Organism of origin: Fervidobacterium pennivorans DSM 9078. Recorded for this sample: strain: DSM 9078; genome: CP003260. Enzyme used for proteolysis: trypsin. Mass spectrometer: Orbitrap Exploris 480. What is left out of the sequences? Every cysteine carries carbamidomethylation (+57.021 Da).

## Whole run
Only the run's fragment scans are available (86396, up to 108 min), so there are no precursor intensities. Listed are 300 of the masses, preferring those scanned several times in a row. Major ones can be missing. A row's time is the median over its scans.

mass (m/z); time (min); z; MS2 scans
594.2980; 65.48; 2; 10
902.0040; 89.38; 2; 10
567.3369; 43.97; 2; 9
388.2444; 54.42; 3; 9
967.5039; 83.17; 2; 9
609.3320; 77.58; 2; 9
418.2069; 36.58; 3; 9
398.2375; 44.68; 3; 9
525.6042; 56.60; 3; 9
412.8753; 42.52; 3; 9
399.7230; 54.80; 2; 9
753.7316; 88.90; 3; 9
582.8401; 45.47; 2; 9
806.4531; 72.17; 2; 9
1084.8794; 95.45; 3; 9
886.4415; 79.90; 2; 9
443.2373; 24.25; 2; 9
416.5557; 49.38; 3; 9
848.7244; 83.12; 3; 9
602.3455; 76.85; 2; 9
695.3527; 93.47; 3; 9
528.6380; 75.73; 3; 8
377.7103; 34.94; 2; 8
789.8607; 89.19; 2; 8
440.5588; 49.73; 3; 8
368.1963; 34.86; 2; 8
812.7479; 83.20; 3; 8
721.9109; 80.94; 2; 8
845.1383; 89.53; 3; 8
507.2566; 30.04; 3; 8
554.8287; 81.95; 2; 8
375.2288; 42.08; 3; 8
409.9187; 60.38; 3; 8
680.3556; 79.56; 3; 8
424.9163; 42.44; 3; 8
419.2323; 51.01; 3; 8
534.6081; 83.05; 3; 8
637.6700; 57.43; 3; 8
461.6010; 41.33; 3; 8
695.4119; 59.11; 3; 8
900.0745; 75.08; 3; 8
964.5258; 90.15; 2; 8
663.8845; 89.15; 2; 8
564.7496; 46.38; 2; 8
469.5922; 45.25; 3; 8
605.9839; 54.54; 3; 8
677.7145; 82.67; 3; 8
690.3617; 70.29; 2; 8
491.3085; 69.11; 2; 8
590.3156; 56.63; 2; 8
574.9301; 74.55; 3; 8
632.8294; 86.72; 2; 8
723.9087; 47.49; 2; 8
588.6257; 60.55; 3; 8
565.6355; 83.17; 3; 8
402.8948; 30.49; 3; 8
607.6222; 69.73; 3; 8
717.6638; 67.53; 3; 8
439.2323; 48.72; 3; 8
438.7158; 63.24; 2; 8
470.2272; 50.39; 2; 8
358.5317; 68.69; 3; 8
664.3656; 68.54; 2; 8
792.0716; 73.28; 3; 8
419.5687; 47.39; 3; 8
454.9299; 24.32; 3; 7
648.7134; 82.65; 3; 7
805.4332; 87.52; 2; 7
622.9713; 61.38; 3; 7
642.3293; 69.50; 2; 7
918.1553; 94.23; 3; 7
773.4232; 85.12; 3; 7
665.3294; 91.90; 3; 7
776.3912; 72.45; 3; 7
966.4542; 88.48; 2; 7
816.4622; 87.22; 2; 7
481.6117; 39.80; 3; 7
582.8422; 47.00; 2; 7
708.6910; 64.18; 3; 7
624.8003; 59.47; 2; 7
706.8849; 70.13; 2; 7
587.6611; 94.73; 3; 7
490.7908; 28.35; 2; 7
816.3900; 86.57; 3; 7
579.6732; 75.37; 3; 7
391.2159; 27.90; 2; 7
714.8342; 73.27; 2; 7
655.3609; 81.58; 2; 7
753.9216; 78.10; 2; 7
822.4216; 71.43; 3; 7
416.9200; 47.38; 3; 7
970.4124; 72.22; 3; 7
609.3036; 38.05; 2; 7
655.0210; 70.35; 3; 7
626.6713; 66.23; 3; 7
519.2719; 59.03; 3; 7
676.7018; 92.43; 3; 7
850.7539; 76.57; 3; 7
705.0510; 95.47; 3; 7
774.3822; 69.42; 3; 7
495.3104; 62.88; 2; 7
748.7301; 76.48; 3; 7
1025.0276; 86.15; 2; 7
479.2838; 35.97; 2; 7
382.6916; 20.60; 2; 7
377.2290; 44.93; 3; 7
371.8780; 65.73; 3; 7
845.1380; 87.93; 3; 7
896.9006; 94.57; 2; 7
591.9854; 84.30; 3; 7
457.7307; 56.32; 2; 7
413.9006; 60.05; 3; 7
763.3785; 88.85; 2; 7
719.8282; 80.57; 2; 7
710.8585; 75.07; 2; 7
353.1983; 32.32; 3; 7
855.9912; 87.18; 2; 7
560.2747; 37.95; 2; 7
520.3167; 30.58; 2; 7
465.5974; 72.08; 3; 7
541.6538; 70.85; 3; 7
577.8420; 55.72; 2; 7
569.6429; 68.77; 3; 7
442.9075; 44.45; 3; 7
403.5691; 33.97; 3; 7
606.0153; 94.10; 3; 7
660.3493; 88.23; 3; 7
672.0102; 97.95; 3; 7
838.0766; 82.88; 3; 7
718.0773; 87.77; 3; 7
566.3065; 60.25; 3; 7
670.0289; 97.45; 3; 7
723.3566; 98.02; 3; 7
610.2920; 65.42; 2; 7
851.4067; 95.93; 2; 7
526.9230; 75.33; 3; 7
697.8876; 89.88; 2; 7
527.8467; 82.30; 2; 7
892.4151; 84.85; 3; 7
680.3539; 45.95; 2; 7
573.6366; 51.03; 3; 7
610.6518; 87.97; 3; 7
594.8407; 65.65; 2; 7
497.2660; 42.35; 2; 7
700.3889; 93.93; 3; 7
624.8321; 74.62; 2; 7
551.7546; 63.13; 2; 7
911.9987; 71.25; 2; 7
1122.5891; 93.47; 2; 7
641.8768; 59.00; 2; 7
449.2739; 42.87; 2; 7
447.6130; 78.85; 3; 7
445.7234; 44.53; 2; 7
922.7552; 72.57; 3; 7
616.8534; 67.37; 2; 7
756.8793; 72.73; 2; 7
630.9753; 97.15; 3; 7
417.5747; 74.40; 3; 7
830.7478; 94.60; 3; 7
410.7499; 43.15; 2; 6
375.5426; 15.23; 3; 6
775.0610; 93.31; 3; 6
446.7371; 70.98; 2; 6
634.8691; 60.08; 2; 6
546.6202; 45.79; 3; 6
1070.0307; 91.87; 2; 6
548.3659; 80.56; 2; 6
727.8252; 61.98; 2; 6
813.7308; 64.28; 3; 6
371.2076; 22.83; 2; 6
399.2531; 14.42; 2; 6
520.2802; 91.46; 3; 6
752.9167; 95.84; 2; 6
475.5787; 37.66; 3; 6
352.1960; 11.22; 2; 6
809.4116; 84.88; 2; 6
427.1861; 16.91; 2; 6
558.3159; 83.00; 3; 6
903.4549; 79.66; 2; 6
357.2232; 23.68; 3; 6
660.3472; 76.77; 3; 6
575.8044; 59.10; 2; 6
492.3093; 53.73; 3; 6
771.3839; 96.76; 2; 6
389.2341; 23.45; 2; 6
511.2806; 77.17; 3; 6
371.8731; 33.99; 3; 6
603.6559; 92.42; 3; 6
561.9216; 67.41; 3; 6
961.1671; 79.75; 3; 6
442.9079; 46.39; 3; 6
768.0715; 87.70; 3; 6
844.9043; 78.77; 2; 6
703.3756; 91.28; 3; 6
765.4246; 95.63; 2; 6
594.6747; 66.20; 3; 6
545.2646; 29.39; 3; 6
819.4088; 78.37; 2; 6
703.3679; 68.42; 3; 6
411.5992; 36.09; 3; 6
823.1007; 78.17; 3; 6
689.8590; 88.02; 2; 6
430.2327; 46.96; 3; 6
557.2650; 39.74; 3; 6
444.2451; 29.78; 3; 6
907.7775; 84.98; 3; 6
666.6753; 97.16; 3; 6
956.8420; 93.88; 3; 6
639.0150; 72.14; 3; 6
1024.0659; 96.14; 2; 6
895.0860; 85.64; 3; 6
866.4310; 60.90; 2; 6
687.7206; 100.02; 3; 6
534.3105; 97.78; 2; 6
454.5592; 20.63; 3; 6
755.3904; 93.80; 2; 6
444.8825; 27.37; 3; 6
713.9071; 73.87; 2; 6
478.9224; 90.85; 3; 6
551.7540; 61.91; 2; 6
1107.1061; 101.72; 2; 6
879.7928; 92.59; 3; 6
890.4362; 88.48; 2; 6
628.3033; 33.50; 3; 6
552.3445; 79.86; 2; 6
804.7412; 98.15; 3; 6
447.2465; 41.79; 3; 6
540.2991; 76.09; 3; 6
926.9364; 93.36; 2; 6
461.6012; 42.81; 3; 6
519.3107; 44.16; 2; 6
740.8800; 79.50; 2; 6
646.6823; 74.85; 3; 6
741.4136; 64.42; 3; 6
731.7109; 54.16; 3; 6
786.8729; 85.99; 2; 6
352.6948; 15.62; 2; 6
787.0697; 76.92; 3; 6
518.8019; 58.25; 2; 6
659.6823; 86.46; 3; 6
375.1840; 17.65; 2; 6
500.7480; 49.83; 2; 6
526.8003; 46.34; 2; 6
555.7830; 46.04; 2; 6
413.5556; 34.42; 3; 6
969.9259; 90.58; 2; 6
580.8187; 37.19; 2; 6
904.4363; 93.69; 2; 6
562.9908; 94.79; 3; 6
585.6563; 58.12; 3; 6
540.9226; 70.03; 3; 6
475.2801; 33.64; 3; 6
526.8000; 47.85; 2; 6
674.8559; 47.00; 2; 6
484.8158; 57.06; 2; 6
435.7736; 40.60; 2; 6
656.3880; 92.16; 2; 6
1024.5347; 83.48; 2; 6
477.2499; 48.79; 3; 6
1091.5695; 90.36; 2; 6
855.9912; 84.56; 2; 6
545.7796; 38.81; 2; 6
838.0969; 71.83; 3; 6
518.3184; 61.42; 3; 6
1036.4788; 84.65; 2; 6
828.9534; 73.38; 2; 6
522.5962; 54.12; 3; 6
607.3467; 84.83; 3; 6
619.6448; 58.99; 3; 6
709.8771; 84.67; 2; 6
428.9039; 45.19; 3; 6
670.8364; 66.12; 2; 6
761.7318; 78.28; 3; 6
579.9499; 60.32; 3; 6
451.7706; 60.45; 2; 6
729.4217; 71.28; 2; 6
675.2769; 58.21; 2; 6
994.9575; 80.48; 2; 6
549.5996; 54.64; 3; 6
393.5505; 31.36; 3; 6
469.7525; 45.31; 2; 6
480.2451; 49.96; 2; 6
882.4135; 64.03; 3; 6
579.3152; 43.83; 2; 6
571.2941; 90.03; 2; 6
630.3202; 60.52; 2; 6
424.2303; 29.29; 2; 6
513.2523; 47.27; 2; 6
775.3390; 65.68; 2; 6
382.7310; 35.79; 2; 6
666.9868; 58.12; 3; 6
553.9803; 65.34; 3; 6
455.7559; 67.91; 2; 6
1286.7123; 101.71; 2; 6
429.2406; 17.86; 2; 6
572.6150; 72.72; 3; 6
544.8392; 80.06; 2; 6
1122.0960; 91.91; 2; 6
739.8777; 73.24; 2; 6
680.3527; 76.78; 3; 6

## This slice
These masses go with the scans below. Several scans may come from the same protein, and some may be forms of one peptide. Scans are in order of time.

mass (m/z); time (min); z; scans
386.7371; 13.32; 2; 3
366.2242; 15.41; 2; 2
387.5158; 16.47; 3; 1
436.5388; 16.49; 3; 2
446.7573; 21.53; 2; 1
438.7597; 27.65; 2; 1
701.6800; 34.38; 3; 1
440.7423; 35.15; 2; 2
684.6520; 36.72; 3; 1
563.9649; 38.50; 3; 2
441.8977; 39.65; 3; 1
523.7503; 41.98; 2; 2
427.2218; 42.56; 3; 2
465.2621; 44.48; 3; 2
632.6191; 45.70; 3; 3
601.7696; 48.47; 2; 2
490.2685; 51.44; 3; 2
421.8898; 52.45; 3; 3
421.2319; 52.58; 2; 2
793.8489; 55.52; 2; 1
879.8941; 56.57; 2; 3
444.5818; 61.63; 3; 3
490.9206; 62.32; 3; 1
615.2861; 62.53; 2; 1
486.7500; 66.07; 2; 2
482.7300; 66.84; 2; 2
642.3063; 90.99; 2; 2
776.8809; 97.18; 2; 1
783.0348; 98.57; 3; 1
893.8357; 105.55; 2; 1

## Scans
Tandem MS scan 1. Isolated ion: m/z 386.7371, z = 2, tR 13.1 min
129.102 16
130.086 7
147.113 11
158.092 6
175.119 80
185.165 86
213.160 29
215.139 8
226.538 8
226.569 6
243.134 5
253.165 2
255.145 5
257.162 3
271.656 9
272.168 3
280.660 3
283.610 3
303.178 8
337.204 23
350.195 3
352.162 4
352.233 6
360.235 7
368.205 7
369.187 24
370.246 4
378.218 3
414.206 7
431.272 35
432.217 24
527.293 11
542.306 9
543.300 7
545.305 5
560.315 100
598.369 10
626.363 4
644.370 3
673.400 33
Identified fragments:
147.113 y1
360.235 y3
431.272 y4
560.315 y5
280.660 y5++
673.400 y6
337.204 y6++
213.160 b2
626.363 b6
129.102 y1-H2O
130.086 y1-NH3
542.306 y5-H2O
271.656 y5-H2O++
185.165 a2
598.369 a6
215.139 LE-CO internal
243.134 LE internal
414.206 EAGR internal
Proposed peptide: VLEAGRK
Conf.: 98%

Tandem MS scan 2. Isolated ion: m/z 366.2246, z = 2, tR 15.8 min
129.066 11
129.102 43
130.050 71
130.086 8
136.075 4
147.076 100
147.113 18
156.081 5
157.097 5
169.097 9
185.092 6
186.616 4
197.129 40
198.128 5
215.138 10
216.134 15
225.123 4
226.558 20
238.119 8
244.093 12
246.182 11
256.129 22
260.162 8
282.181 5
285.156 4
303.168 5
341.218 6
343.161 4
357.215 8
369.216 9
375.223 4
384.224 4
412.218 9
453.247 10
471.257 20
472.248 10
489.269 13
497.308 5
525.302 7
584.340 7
Identified fragments:
147.113 y1
216.134 b2
472.248 b5
129.102 y1-H2O
130.086 y1-NH3
357.215 precursor-H2O++
Proposed peptide: KSAQGIK
Conf.: 45%

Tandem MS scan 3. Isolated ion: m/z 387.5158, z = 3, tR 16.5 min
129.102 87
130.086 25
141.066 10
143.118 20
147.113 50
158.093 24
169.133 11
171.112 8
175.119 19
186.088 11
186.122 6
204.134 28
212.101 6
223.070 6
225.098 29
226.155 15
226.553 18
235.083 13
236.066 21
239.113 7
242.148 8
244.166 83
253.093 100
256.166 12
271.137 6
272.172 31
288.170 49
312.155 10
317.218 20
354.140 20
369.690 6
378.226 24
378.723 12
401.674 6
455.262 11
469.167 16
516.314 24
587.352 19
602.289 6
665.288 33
Identified fragments:
147.113 y1
244.166 y2
271.137 y7+++
253.093 b2
665.288 b6
401.674 b7++
129.102 y1-H2O
130.086 y1-NH3
226.155 y2-H2O
235.083 b2-H2O
225.098 a2
312.155 PVD internal
354.140 DTH internal
469.167 DTHD internal
Proposed peptide: DHPVDTHDPK
Conf.: 99%

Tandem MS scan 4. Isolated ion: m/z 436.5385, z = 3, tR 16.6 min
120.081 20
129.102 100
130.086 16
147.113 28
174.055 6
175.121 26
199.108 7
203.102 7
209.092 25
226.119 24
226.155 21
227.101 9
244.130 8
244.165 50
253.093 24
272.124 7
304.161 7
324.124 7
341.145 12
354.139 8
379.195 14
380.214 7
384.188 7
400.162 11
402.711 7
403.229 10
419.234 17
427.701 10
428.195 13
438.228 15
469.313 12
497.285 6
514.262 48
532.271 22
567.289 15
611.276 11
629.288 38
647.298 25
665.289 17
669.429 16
Against scan 3, this peptide measures about 147.07 Da heavier. Shared peaks include scan 3's y1 and y2. Moved by the same mass: scan 3's b2 to 400.162 (b3 here).
Identified fragments:
147.113 y1
244.165 y2
400.162 b3
129.102 y1-H2O
130.086 y1-NH3
226.155 y2-H2O
120.081 imm(F)
Proposed peptide: FDHPVDTHDPK
Conf.: 55%

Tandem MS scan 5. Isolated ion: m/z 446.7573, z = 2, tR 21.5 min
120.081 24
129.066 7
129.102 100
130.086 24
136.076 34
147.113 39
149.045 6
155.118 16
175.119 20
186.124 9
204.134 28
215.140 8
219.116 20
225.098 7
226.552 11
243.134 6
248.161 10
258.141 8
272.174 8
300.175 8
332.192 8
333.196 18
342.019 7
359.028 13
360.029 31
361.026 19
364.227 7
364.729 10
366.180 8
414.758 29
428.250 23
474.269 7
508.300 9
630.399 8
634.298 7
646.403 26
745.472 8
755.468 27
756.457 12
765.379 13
Identified fragments:
147.113 y1
646.403 y5
745.472 y6
300.175 b5++
129.102 y1-H2O
130.086 y1-NH3
364.729 y6-NH3++
243.134 b4-NH3++
219.116 a2
414.758 precursor-CH4SO++
120.081 imm(F)
Proposed peptide: M(+15.99)VVRPFK
Conf.: 99%

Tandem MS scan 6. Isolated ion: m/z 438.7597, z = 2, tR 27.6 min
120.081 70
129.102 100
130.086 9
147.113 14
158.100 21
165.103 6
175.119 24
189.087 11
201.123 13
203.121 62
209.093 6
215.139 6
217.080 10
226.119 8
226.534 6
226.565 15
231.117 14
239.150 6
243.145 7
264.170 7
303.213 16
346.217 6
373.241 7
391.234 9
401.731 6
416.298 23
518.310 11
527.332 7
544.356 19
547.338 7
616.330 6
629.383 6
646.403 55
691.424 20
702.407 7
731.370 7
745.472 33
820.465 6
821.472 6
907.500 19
Compared with scan 5, the neutral mass is about 16.00 Da lighter. The peaks in common include scan 5's y1, y5 and y6.
Identified fragments:
147.113 y1
391.234 y3
547.338 y4
646.403 y5
745.472 y6
373.241 y6++
231.117 b2
129.102 y1-H2O
130.086 y1-NH3
629.383 y5-NH3
203.121 a2
120.081 imm(F)
Proposed peptide: MVVRPFK
Conf.: 99%

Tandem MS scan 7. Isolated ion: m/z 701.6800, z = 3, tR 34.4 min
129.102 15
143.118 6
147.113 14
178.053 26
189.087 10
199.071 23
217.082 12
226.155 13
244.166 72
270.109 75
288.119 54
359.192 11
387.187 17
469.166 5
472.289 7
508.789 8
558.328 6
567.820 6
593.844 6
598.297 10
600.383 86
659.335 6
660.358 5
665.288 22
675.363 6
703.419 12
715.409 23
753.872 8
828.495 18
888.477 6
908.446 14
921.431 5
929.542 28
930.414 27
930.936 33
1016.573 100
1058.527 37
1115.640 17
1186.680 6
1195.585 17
Relative to scan 3, the neutral mass is about 942.49 Da heavier. Shared peaks include scan 3's y1 and y2. Moved by the same mass: that scan's b2 to 1195.585 (b10 here).
Identified fragments:
147.113 y1
244.166 y2
359.192 y3
908.446 y8
1058.527 b9
1195.585 b10
598.297 b10++
753.872 b13++
129.102 y1-H2O
226.155 y2-H2O
921.431 b16-H2O++
469.166 DTHD internal
665.288 PVDTHD internal
Proposed peptide: VSRPEINFDHPVDTHDPK
Conf.: 90%

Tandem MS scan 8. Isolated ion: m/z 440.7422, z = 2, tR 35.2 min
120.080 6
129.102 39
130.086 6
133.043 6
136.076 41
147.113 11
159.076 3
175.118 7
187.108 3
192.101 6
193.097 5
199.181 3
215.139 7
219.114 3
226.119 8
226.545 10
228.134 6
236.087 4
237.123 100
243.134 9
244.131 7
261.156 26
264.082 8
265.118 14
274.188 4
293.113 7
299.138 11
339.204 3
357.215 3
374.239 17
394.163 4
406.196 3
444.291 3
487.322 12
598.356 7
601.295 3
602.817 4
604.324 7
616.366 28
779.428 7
Identified fragments:
147.113 y1
261.156 y2
374.239 y3
487.322 y4
616.366 y5
779.428 y6
265.118 b2
394.163 b3
129.102 y1-H2O
130.086 y1-NH3
244.131 y2-NH3
357.215 y3-NH3
598.356 y5-H2O
237.123 a2
215.139 EI-CO internal
228.134 LN internal
243.134 EI internal
293.113 YE internal
406.196 YEI internal
136.076 imm(Y)
Proposed peptide: TYEILNK
Conf.: 99%

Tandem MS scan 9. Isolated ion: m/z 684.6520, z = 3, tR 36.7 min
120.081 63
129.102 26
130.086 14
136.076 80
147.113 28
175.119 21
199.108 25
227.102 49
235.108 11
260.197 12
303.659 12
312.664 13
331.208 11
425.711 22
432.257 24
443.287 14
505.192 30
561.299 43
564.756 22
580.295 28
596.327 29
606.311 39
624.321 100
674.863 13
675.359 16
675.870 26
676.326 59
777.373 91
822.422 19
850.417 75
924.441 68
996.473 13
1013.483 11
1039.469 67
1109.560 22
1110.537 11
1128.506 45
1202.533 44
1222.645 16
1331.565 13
Identified fragments:
175.119 y1
331.208 y3
432.257 y4
561.299 y5
676.326 y6
777.373 y7
924.441 y8
1039.469 y9
1202.533 y10
1331.565 y11
624.321 b6
312.664 b6++
850.417 b8
425.711 b8++
1013.483 b9
1128.506 b10
564.756 b10++
606.311 b6-H2O
303.659 b6-H2O++
596.327 a6
822.422 a8
199.108 TP internal
227.102 PE internal
505.192 PEYD internal
120.081 imm(F)
136.076 imm(Y)
Proposed peptide: RHATGTPEYDFTDETGVR
Conf.: 99%

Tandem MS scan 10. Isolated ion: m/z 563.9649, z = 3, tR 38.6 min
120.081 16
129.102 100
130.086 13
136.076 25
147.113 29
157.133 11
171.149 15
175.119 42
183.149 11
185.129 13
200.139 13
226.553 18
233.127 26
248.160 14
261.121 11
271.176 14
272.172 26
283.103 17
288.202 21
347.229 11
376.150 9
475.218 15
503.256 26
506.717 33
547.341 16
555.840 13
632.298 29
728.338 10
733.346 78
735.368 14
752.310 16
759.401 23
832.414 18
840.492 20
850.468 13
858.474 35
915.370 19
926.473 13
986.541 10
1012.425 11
Identified fragments:
175.119 y1
503.256 y4
632.298 y5
733.346 y6
832.414 y7
185.129 b2
759.401 b7
858.474 b8
157.133 a2
271.176 AAK internal
376.150 PYD internal
475.218 PYDV internal
136.076 imm(Y)
Proposed peptide: IAAKPYDVVTEEQAR
Conf.: 99%

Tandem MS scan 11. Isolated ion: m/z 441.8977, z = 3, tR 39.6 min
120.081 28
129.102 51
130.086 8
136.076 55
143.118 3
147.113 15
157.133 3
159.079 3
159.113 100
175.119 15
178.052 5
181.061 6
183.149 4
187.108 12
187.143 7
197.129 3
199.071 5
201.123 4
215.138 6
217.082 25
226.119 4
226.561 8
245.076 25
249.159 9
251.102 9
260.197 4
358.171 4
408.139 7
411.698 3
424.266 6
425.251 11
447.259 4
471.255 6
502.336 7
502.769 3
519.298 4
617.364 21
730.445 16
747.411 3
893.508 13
Identified fragments:
147.113 y1
260.197 y2
502.336 y4
617.364 y5
730.445 y6
893.508 y7
447.259 y7++
187.108 b2
129.102 y1-H2O
130.086 y1-NH3
502.769 y8-H2O++
159.113 a2
217.082 DE-CO internal
245.076 DE internal
358.171 DNK internal
408.139 DEY internal
471.255 IDNK internal
136.076 imm(Y)
Proposed peptide: SVDEYIDNKIK
Conf.: 99%

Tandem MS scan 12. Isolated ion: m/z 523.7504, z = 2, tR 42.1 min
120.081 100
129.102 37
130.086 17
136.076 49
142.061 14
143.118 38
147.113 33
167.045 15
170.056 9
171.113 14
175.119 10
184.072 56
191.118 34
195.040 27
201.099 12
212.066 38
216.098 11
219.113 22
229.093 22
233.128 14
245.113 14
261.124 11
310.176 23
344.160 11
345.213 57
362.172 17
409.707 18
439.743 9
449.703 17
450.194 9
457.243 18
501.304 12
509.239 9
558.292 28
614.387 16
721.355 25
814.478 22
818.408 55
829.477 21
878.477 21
Identified fragments:
147.113 y1
310.176 y2
457.243 y3
558.292 y4
721.355 y5
818.408 y6
409.707 y6++
229.093 b2
129.102 y1-H2O
130.086 y1-NH3
212.066 b2-NH3
201.099 a2
233.128 PY-CO internal
261.124 PY internal
344.160 PYT-H2O internal
362.172 PYT internal
509.239 PYTF internal
120.081 imm(F)
136.076 imm(Y)
Proposed peptide: NNPYTFYK
Conf.: 99%
Probably co-isolated: FASQLGVPTK, 2+, precursor 524.30. Ions: b2 219.113, y3 345.213, y5 501.304, y6 614.387, y8 829.477

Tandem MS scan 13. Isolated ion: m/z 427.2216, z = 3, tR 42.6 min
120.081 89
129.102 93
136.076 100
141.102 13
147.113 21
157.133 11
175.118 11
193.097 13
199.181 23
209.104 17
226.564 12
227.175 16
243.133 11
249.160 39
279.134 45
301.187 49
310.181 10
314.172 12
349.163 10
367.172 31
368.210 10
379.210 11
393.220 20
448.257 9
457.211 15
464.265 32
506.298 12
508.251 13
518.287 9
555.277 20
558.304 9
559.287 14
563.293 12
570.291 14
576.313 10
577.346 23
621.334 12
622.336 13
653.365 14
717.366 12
Identified fragments:
147.113 y1
457.211 y3
570.291 y4
717.366 y5
209.104 b2
367.172 b4
563.293 b6
129.102 y1-H2O
506.298 y4-CH4SO
653.365 y5-CH4SO
349.163 b4-H2O
120.081 imm(F)
136.076 imm(Y)
Proposed peptide: AHTGPVFLM(+15.99)YK
Conf.: 99%

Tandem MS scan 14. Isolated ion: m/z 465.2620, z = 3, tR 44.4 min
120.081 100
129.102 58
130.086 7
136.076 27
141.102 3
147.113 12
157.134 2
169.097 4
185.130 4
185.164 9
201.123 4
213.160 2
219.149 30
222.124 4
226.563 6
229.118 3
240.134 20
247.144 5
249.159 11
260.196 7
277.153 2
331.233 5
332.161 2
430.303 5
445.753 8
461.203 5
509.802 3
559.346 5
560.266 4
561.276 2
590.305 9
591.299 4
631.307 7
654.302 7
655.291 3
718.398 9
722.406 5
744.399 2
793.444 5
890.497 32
Identified fragments:
147.113 y1
260.196 y2
331.233 y3
430.303 y4
559.346 y5
722.406 y6
793.444 y7
890.497 y8
445.753 y8++
509.802 y9++
247.144 b2
129.102 y1-H2O
130.086 y1-NH3
219.149 a2
141.102 PA-CO internal
157.134 AL-CO internal
169.097 PA internal
185.130 AL internal
201.123 VE-CO internal
229.118 VE internal
332.161 PAY internal
461.203 PAYE internal
631.307 PAYEVA internal
120.081 imm(F)
136.076 imm(Y)
Proposed peptide: FVEKPAYEVALK
Conf.: 99%

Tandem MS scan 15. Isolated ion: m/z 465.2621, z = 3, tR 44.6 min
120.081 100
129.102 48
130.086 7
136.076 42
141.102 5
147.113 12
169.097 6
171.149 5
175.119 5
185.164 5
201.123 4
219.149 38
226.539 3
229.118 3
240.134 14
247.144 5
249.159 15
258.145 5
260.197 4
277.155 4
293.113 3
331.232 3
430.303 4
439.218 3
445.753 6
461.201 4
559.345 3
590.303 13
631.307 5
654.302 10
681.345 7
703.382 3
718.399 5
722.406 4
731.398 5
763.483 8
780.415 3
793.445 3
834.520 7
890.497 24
Same precursor as scan 14 and at about the same time. The peaks in common include scan 14's y2, y3, y4, y5, y6, y7, y8 and y8++.
Identified fragments:
147.113 y1
260.197 y2
331.232 y3
430.303 y4
559.345 y5
722.406 y6
793.445 y7
890.497 y8
445.753 y8++
247.144 b2
129.102 y1-H2O
130.086 y1-NH3
219.149 a2
141.102 PA-CO internal
169.097 PA internal
201.123 VE-CO internal
229.118 VE internal
240.134 EK-H2O internal
258.145 EK internal
293.113 YE internal
461.201 PAYE internal
631.307 PAYEVA internal
120.081 imm(F)
136.076 imm(Y)
Proposed peptide: FVEKPAYEVALK
Conf.: 99%

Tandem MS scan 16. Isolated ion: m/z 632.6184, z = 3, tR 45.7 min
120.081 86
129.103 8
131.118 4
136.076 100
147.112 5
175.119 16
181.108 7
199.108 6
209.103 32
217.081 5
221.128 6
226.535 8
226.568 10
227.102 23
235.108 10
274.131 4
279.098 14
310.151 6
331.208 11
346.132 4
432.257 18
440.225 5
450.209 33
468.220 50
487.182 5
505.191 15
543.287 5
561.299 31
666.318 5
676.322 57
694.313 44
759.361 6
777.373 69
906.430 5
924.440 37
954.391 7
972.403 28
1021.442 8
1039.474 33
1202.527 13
Relative to scan 9, this peptide measures about 156.10 Da lighter. The peaks in common include scan 9's y3, y4, y5, y6, y7, y8, y9 and y10. Shifted by that mass: that scan's b6 to 468.220 (b5 here), b8 to 694.313 (b7 here), b10 to 972.403 (b9 here).
Identified fragments:
175.119 y1
331.208 y3
432.257 y4
561.299 y5
676.322 y6
777.373 y7
924.440 y8
1039.474 y9
1202.527 y10
209.103 b2
310.151 b3
468.220 b5
694.313 b7
972.403 b9
543.287 y5-H2O
759.361 y7-H2O
906.430 y8-H2O
450.209 b5-H2O
274.131 b6-H2O++
954.391 b9-H2O
181.108 a2
440.225 a5
666.318 a7
199.108 TP internal
217.081 TD internal
227.102 PE internal
279.098 YD internal
505.191 PEYD internal
120.081 imm(F)
136.076 imm(Y)
Proposed peptide: HATGTPEYDFTDETGVR
Conf.: 99%

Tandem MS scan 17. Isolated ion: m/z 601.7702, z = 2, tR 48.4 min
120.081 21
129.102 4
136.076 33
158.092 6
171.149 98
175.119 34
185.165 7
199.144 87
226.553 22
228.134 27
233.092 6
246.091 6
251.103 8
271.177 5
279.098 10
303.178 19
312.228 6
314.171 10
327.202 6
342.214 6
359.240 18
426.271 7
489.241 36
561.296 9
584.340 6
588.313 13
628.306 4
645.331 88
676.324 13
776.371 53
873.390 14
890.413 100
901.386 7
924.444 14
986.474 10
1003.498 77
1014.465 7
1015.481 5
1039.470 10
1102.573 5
Relative to scan 16, this peptide measures about 693.31 Da lighter. Shared peaks include that scan's y1, y5, y6, y8 and y9. Moved by the same mass: scan 16's b9 to 279.098 (b2 here).
Identified fragments:
175.119 y1
561.296 y5
676.324 y6
924.444 y8
1039.470 y9
279.098 b2
158.092 y1-NH3
251.103 a2
120.081 imm(F)
136.076 imm(Y)
Proposed peptide: YDFTDETGVR
Conf.: 90%

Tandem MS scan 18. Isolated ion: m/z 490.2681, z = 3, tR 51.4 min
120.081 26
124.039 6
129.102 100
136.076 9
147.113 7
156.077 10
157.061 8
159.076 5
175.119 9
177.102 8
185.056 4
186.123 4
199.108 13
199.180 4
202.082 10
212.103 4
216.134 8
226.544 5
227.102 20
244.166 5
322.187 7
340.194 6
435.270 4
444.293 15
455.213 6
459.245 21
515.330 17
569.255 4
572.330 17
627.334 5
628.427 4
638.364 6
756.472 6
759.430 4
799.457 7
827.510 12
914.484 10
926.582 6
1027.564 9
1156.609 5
Identified fragments:
156.077 y1
459.245 y3
572.330 y4
799.457 y6
914.484 y7
1027.564 y8
1156.609 y9
627.334 y10++
216.134 b2
199.108 b2-NH3
455.213 PEID internal
569.255 PEIDN internal
120.081 imm(F)
Proposed peptide: SKPEIDNLIFRH
Conf.: 99%

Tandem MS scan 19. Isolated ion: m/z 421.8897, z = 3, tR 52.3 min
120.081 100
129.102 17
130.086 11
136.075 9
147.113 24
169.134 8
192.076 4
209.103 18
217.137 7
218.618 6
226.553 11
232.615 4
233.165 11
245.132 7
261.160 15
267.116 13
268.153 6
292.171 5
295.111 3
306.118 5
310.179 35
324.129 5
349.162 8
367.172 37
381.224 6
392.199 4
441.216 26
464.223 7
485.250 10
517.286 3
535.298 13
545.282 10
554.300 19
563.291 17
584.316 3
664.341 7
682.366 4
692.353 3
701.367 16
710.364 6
Against scan 13, this peptide measures about 16.00 Da lighter. The peaks in common include scan 13's b2, b4, b6 and y1. Shifted by that mass: that scan's y3 to 441.216, y4 to 554.300, y5 to 701.367.
Identified fragments:
147.113 y1
310.179 y2
441.216 y3
554.300 y4
701.367 y5
209.103 b2
367.172 b4
464.223 b5
232.615 b5++
563.291 b6
710.364 b7
129.102 y1-H2O
130.086 y1-NH3
349.162 b4-H2O
545.282 b6-H2O
692.353 b7-H2O
535.298 a6
682.366 a7
217.137 LM-CO internal
233.165 FL-CO internal
245.132 LM internal
261.160 FL internal
267.116 MY-CO internal
295.111 MY internal
392.199 FLM internal
120.081 imm(F)
136.075 imm(Y)
Proposed peptide: AHTGPVFLMYK
Conf.: 99%

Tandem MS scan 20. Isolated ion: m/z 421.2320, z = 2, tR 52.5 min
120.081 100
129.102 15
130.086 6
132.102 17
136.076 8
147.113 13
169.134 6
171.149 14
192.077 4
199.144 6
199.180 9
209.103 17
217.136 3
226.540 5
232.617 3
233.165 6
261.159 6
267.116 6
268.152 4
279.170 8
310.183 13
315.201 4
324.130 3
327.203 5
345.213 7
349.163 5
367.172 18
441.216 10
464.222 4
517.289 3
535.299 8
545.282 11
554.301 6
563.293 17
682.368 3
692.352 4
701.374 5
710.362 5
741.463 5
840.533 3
Relative to scan 19, this peptide measures about 422.20 Da lighter. Recurring here: that scan's b2, b4, b5, b5++, b6 and b7. Shifted by that mass: scan 19's y4 to 132.102 (y1 here), y5 to 279.170 (y2 here).
Identified fragments:
132.102 y1
279.170 y2
209.103 b2
367.172 b4
464.222 b5
232.617 b5++
563.293 b6
710.362 b7
261.159 y2-H2O
349.163 b4-H2O
545.282 b6-H2O
692.352 b7-H2O
535.299 a6
682.368 a7
120.081 imm(F)
Proposed peptide: AHTGPVFL
Conf.: 98%

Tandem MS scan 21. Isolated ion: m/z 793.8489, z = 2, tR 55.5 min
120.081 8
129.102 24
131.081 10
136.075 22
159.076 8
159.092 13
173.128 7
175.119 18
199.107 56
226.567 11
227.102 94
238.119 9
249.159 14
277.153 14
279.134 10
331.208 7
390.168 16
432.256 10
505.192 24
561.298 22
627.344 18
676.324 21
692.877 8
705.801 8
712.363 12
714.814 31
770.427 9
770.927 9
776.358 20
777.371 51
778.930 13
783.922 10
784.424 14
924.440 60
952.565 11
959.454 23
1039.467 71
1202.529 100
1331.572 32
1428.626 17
Relative to scan 16, this peptide measures about 309.15 Da lighter. Recurring here: that scan's y3, y4, y5, y6, y7, y8, y9 and y10.
Identified fragments:
175.119 y1
331.208 y3
432.256 y4
561.298 y5
676.324 y6
777.371 y7
924.440 y8
1039.467 y9
1202.529 y10
1331.572 y11
1428.626 y12
714.814 y12++
159.076 b2
238.119 b3-H2O
131.081 a2
199.107 TP internal
227.102 PE internal
390.168 PEY internal
505.192 PEYD internal
120.081 imm(F)
136.075 imm(Y)
Proposed peptide: GTPEYDFTDETGVR
Conf.: 99%

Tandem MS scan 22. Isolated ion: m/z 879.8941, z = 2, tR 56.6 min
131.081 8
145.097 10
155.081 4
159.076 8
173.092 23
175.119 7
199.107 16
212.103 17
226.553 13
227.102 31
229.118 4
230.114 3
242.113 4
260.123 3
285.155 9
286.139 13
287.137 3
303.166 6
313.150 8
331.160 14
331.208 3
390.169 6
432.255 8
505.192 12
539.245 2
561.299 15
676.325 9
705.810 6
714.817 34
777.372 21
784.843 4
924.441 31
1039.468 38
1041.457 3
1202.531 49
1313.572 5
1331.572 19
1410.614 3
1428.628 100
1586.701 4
Compared with scan 16, the neutral mass is about 137.06 Da lighter. The peaks in common include scan 16's y3, y4, y5, y6, y7, y8, y9 and y10. Shifted by that mass: scan 16's b3 to 173.092 (b2 here), b5 to 331.160 (b4 here).
Identified fragments:
175.119 y1
331.208 y3
432.255 y4
561.299 y5
676.325 y6
777.372 y7
924.441 y8
1039.468 y9
1202.531 y10
1331.572 y11
1428.628 y12
714.817 y12++
1586.701 y14
173.092 b2
230.114 b3
331.160 b4
1313.572 y11-H2O
1410.614 y12-H2O
705.810 y12-H2O++
784.843 y14-H2O++
155.081 b2-H2O
212.103 b3-H2O
313.150 b4-H2O
539.245 b6-H2O
145.097 a2
303.166 a4
131.081 TG-CO internal
159.076 TG internal
199.107 TP internal
227.102 PE internal
242.113 TGT-H2O internal
260.123 TGT internal
505.192 PEYD internal
Proposed peptide: ATGTPEYDFTDETGVR
Conf.: 99%

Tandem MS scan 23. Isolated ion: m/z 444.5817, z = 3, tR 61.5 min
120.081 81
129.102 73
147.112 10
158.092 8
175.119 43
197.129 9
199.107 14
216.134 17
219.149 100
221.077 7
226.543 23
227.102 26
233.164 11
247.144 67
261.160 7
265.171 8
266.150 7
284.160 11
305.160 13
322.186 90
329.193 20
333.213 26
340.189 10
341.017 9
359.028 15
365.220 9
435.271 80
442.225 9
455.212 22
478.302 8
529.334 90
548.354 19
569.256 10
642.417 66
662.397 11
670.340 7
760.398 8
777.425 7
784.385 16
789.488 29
Compared with scan 18, this peptide measures about 137.06 Da lighter. The peaks in common include scan 18's b2. Shifted by that mass: that scan's y3 to 322.186 (y2 here), y4 to 435.271 (y3 here), y6 to 662.397 (y5 here), y7 to 777.425 (y6 here).
Identified fragments:
175.119 y1
322.186 y2
435.271 y3
548.354 y4
662.397 y5
777.425 y6
216.134 b2
442.225 b4
670.340 b6
784.385 b7
158.092 y1-NH3
305.160 y2-NH3
760.398 y6-NH3
199.107 b2-NH3
340.189 PEI internal
455.212 PEID internal
569.256 PEIDN internal
120.081 imm(F)
Proposed peptide: SKPEIDNLIFR
Conf.: 98%
Probably co-isolated: VFLPVSVK, 2+, precursor 444.78. Ions: y1 147.112, b2 247.144, y3 333.213, y5 529.334, y6 642.417, y7 789.488

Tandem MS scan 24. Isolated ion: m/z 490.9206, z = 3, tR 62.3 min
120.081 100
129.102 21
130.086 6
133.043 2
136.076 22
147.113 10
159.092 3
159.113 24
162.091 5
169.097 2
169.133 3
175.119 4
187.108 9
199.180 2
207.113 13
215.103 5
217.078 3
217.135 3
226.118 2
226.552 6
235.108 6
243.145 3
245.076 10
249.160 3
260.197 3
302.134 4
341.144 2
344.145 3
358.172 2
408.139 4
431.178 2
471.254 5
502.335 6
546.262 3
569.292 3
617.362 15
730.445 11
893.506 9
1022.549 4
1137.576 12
Compared with scan 11, this peptide measures about 147.07 Da heavier. Recurring here: that scan's y1, y2, y4, y5, y6 and y7.
Identified fragments:
147.113 y1
260.197 y2
502.335 y4
617.362 y5
730.445 y6
893.506 y7
1022.549 y8
1137.576 y9
569.292 y9++
235.108 b2
129.102 y1-H2O
130.086 y1-NH3
207.113 a2
159.113 SV-CO internal
169.097 SV-H2O internal
187.108 SV internal
215.103 VD internal
243.145 NK internal
245.076 DE internal
302.134 SVD internal
344.145 VDE internal
358.172 DNK internal
408.139 DEY internal
431.178 SVDE internal
471.254 IDNK internal
120.081 imm(F)
136.076 imm(Y)
Proposed peptide: FSVDEYIDNKIK
Conf.: 99%

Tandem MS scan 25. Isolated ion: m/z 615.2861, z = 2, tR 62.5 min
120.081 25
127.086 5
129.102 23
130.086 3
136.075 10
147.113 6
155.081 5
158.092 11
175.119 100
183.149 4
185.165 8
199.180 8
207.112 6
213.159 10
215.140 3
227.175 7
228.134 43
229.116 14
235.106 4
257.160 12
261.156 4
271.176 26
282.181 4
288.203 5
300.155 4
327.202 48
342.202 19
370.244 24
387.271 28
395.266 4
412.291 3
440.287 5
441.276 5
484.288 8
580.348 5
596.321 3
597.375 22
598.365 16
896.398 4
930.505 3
Against scan 24, this peptide measures about 241.18 Da lighter. The peaks in common include that scan's b2 and y1. Moved by the same mass: scan 24's y4 to 261.156 (y2 here), y9 to 896.398 (y7 here).
Identified fragments:
147.113 y1
261.156 y2
896.398 y7
235.106 b2
129.102 y1-H2O
130.086 y1-NH3
207.112 a2
120.081 imm(F)
136.075 imm(Y)
Proposed peptide: FSVDEYIDNK
Conf.: 65%

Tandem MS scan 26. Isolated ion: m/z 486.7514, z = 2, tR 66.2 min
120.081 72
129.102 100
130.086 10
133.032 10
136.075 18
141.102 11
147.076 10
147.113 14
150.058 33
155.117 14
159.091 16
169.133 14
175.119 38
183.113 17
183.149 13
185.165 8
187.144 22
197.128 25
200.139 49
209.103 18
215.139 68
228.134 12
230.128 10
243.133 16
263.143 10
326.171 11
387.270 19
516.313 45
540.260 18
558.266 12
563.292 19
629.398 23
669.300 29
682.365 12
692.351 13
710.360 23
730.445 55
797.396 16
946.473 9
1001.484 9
Relative to scan 20, this peptide measures about 131.04 Da heavier. Recurring here: that scan's b2, b6 and b7. Moved by the same mass: that scan's y1 to 263.143 (y2 here).
Identified fragments:
150.058 y1
263.143 y2
209.103 b2
563.292 b6
710.360 b7
692.351 b7-H2O
682.365 a7
120.081 imm(F)
Proposed peptide: AHTGPVFLM
Conf.: 99%

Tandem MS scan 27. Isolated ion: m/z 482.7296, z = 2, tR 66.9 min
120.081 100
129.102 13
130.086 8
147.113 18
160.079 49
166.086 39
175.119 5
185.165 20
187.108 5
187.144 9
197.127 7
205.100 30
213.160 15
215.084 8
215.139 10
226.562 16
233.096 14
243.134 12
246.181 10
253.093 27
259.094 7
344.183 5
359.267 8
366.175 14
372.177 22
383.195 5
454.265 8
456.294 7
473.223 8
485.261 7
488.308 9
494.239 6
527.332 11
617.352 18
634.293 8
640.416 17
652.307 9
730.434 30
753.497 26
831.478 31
Identified fragments:
166.086 y1
253.093 b2
366.175 b3
494.239 b4
652.307 b6
634.293 b6-H2O
120.081 imm(F)
Proposed peptide: DHIQTGFF
Conf.: 98%

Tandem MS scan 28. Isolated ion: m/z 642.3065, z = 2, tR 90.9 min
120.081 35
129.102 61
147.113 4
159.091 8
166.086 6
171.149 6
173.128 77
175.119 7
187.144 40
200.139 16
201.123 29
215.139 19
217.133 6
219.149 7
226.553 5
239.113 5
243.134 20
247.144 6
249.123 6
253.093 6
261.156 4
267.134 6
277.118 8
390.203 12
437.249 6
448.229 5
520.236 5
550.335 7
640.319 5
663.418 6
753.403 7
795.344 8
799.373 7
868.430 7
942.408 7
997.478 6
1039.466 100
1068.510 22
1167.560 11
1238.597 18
Identified fragments:
166.086 y1
267.134 y2
253.093 b2
799.373 b7
249.123 y2-H2O
120.081 imm(F)
Proposed peptide: DHIQTGFFATF
Conf.: 70%

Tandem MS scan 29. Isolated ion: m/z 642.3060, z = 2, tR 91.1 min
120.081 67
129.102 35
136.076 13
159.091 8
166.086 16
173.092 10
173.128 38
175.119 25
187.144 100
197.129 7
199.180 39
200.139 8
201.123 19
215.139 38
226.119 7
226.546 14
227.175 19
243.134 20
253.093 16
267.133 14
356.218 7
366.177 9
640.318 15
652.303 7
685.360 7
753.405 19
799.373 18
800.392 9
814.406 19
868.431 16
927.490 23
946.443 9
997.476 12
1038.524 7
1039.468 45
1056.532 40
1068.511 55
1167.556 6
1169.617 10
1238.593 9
Against scan 27, the neutral mass is about 319.15 Da heavier. Recurring here: scan 27's b2, b3, b6 and y1.
Identified fragments:
166.086 y1
267.133 y2
253.093 b2
366.177 b3
652.303 b6
799.373 b7
946.443 b8
120.081 imm(F)
Proposed peptide: DHIQTGFFATF
Conf.: 95%

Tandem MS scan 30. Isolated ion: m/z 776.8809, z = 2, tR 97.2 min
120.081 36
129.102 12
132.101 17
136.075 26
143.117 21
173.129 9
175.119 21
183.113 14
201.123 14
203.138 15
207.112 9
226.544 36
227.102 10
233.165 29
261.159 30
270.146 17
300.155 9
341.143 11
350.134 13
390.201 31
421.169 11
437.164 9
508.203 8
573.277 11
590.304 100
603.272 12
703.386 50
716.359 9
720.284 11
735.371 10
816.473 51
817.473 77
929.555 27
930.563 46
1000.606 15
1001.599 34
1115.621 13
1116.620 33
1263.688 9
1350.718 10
Identified fragments:
132.101 y1
203.138 y2
261.159 b2
390.201 b3
233.165 a2
120.081 imm(F)
136.075 imm(Y)
Proposed peptide: LFELPENSYEQAL
Conf.: 50%

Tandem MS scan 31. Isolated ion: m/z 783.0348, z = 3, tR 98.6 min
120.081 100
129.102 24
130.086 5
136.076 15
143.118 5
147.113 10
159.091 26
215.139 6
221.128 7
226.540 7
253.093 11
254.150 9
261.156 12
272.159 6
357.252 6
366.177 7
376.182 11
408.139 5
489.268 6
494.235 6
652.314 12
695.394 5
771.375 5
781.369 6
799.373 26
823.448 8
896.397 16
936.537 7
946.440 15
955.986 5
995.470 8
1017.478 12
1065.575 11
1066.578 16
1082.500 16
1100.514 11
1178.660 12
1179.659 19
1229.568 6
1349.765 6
Compared with scan 29, this peptide measures about 1063.49 Da heavier. Recurring here: scan 29's b2, b3, b7 and b8. Shifted by that mass: scan 29's y1 to 1229.568 (y10 here).
Identified fragments:
147.113 y1
261.156 y2
376.182 y3
489.268 y4
781.369 y6
896.397 y7
995.470 y8
1082.500 y9
1229.568 y10
253.093 b2
366.177 b3
494.235 b4
799.373 b7
946.440 b8
1017.478 b9
129.102 y1-H2O
130.086 y1-NH3
1100.514 b10-H2O
771.375 a7
408.139 DEY internal
120.081 imm(F)
136.076 imm(Y)
Proposed peptide: DHIQTGFFATFSVDEYIDNK
Conf.: 99%

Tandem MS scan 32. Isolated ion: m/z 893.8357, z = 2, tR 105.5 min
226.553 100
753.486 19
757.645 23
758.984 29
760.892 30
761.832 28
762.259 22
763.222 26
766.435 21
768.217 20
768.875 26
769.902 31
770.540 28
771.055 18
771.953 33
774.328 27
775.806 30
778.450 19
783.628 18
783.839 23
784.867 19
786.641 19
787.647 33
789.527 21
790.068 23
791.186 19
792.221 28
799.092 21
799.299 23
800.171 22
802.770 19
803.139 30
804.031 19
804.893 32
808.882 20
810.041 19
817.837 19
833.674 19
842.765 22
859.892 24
Identified fragments: none made
Proposed peptide: unknown

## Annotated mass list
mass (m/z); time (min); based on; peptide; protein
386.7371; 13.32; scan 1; VLEAGRK; DUF1015 domain-containing protein (H9UAC2)
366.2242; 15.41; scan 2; KSAQGIK (only a guess); mannose-1-phosphate guanylyltransferase (H9U9V9), if the peptide is right
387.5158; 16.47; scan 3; DHPVDTHDPK; DUF1015 domain-containing protein (H9UAC2)
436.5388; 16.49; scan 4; FDHPVDTHDPK (uncertain); DUF1015 domain-containing protein (H9UAC2), if the peptide is right
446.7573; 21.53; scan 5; M(+15.99)VVRPFK; DUF1015 domain-containing protein (H9UAC2)
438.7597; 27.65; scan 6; MVVRPFK; DUF1015 domain-containing protein (H9UAC2)
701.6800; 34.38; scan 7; VSRPEINFDHPVDTHDPK; DUF1015 domain-containing protein (H9UAC2)
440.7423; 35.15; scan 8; TYEILNK; mannose-1-phosphate guanylyltransferase (H9U9V9)
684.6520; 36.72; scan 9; RHATGTPEYDFTDETGVR; DUF1015 domain-containing protein (H9UAC2)
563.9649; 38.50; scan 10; IAAKPYDVVTEEQAR; DUF1015 domain-containing protein (H9UAC2)
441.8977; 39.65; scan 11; SVDEYIDNKIK; DUF1015 domain-containing protein (H9UAC2)
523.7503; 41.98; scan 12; NNPYTFYK; DUF1015 domain-containing protein (H9UAC2)
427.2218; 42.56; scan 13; AHTGPVFLM(+15.99)YK; DUF1015 domain-containing protein (H9UAC2)
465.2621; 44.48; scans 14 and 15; FVEKPAYEVALK; mannose-1-phosphate guanylyltransferase (H9U9V9)
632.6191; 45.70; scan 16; HATGTPEYDFTDETGVR; DUF1015 domain-containing protein (H9UAC2)
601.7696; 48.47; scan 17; YDFTDETGVR; DUF1015 domain-containing protein (H9UAC2)
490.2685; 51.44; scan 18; SKPEIDNLIFRH; DUF1015 domain-containing protein (H9UAC2)
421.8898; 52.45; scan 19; AHTGPVFLMYK; DUF1015 domain-containing protein (H9UAC2)
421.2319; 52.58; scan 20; AHTGPVFL; DUF1015 domain-containing protein (H9UAC2)
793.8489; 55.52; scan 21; GTPEYDFTDETGVR; DUF1015 domain-containing protein (H9UAC2)
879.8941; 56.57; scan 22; ATGTPEYDFTDETGVR; DUF1015 domain-containing protein (H9UAC2)
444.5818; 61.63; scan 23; SKPEIDNLIFR; DUF1015 domain-containing protein (H9UAC2)
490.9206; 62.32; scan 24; FSVDEYIDNKIK; DUF1015 domain-containing protein (H9UAC2)
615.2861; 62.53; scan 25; FSVDEYIDNK (uncertain); DUF1015 domain-containing protein (H9UAC2), if the peptide is right
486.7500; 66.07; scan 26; AHTGPVFLM; DUF1015 domain-containing protein (H9UAC2)
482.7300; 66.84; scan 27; DHIQTGFF; DUF1015 domain-containing protein (H9UAC2)
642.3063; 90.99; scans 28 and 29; DHIQTGFFATF; DUF1015 domain-containing protein (H9UAC2)
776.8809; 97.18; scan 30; LFELPENSYEQAL (uncertain); mannose-1-phosphate guanylyltransferase (H9U9V9), if the peptide is right
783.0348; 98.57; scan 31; DHIQTGFFATFSVDEYIDNK; DUF1015 domain-containing protein (H9UAC2)
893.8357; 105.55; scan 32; unknown; -

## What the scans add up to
- Scans 1, 3, 5, 6, 7, 9, 10, 11, 12, 13, 16, 17, 18, 19, 20, 21, 22, 23, 24, 26, 27, 29 and 31: 21 peptides of DUF1015 domain-containing protein (Ferpe_0324, H9UAC2). These scans cover residues 1-7, 19-33, 38-70, 98-119 and 141-179 of its 411 residues. Scans 4, 25 and 28 may belong here too.
- Scans 8, 14 and 15: 2 peptides of mannose-1-phosphate guanylyltransferase (Ferpe_0149, H9U9V9). These scans cover residues 181-192 and 224-230 of its 354 residues. Scans 2 and 30 may belong here too.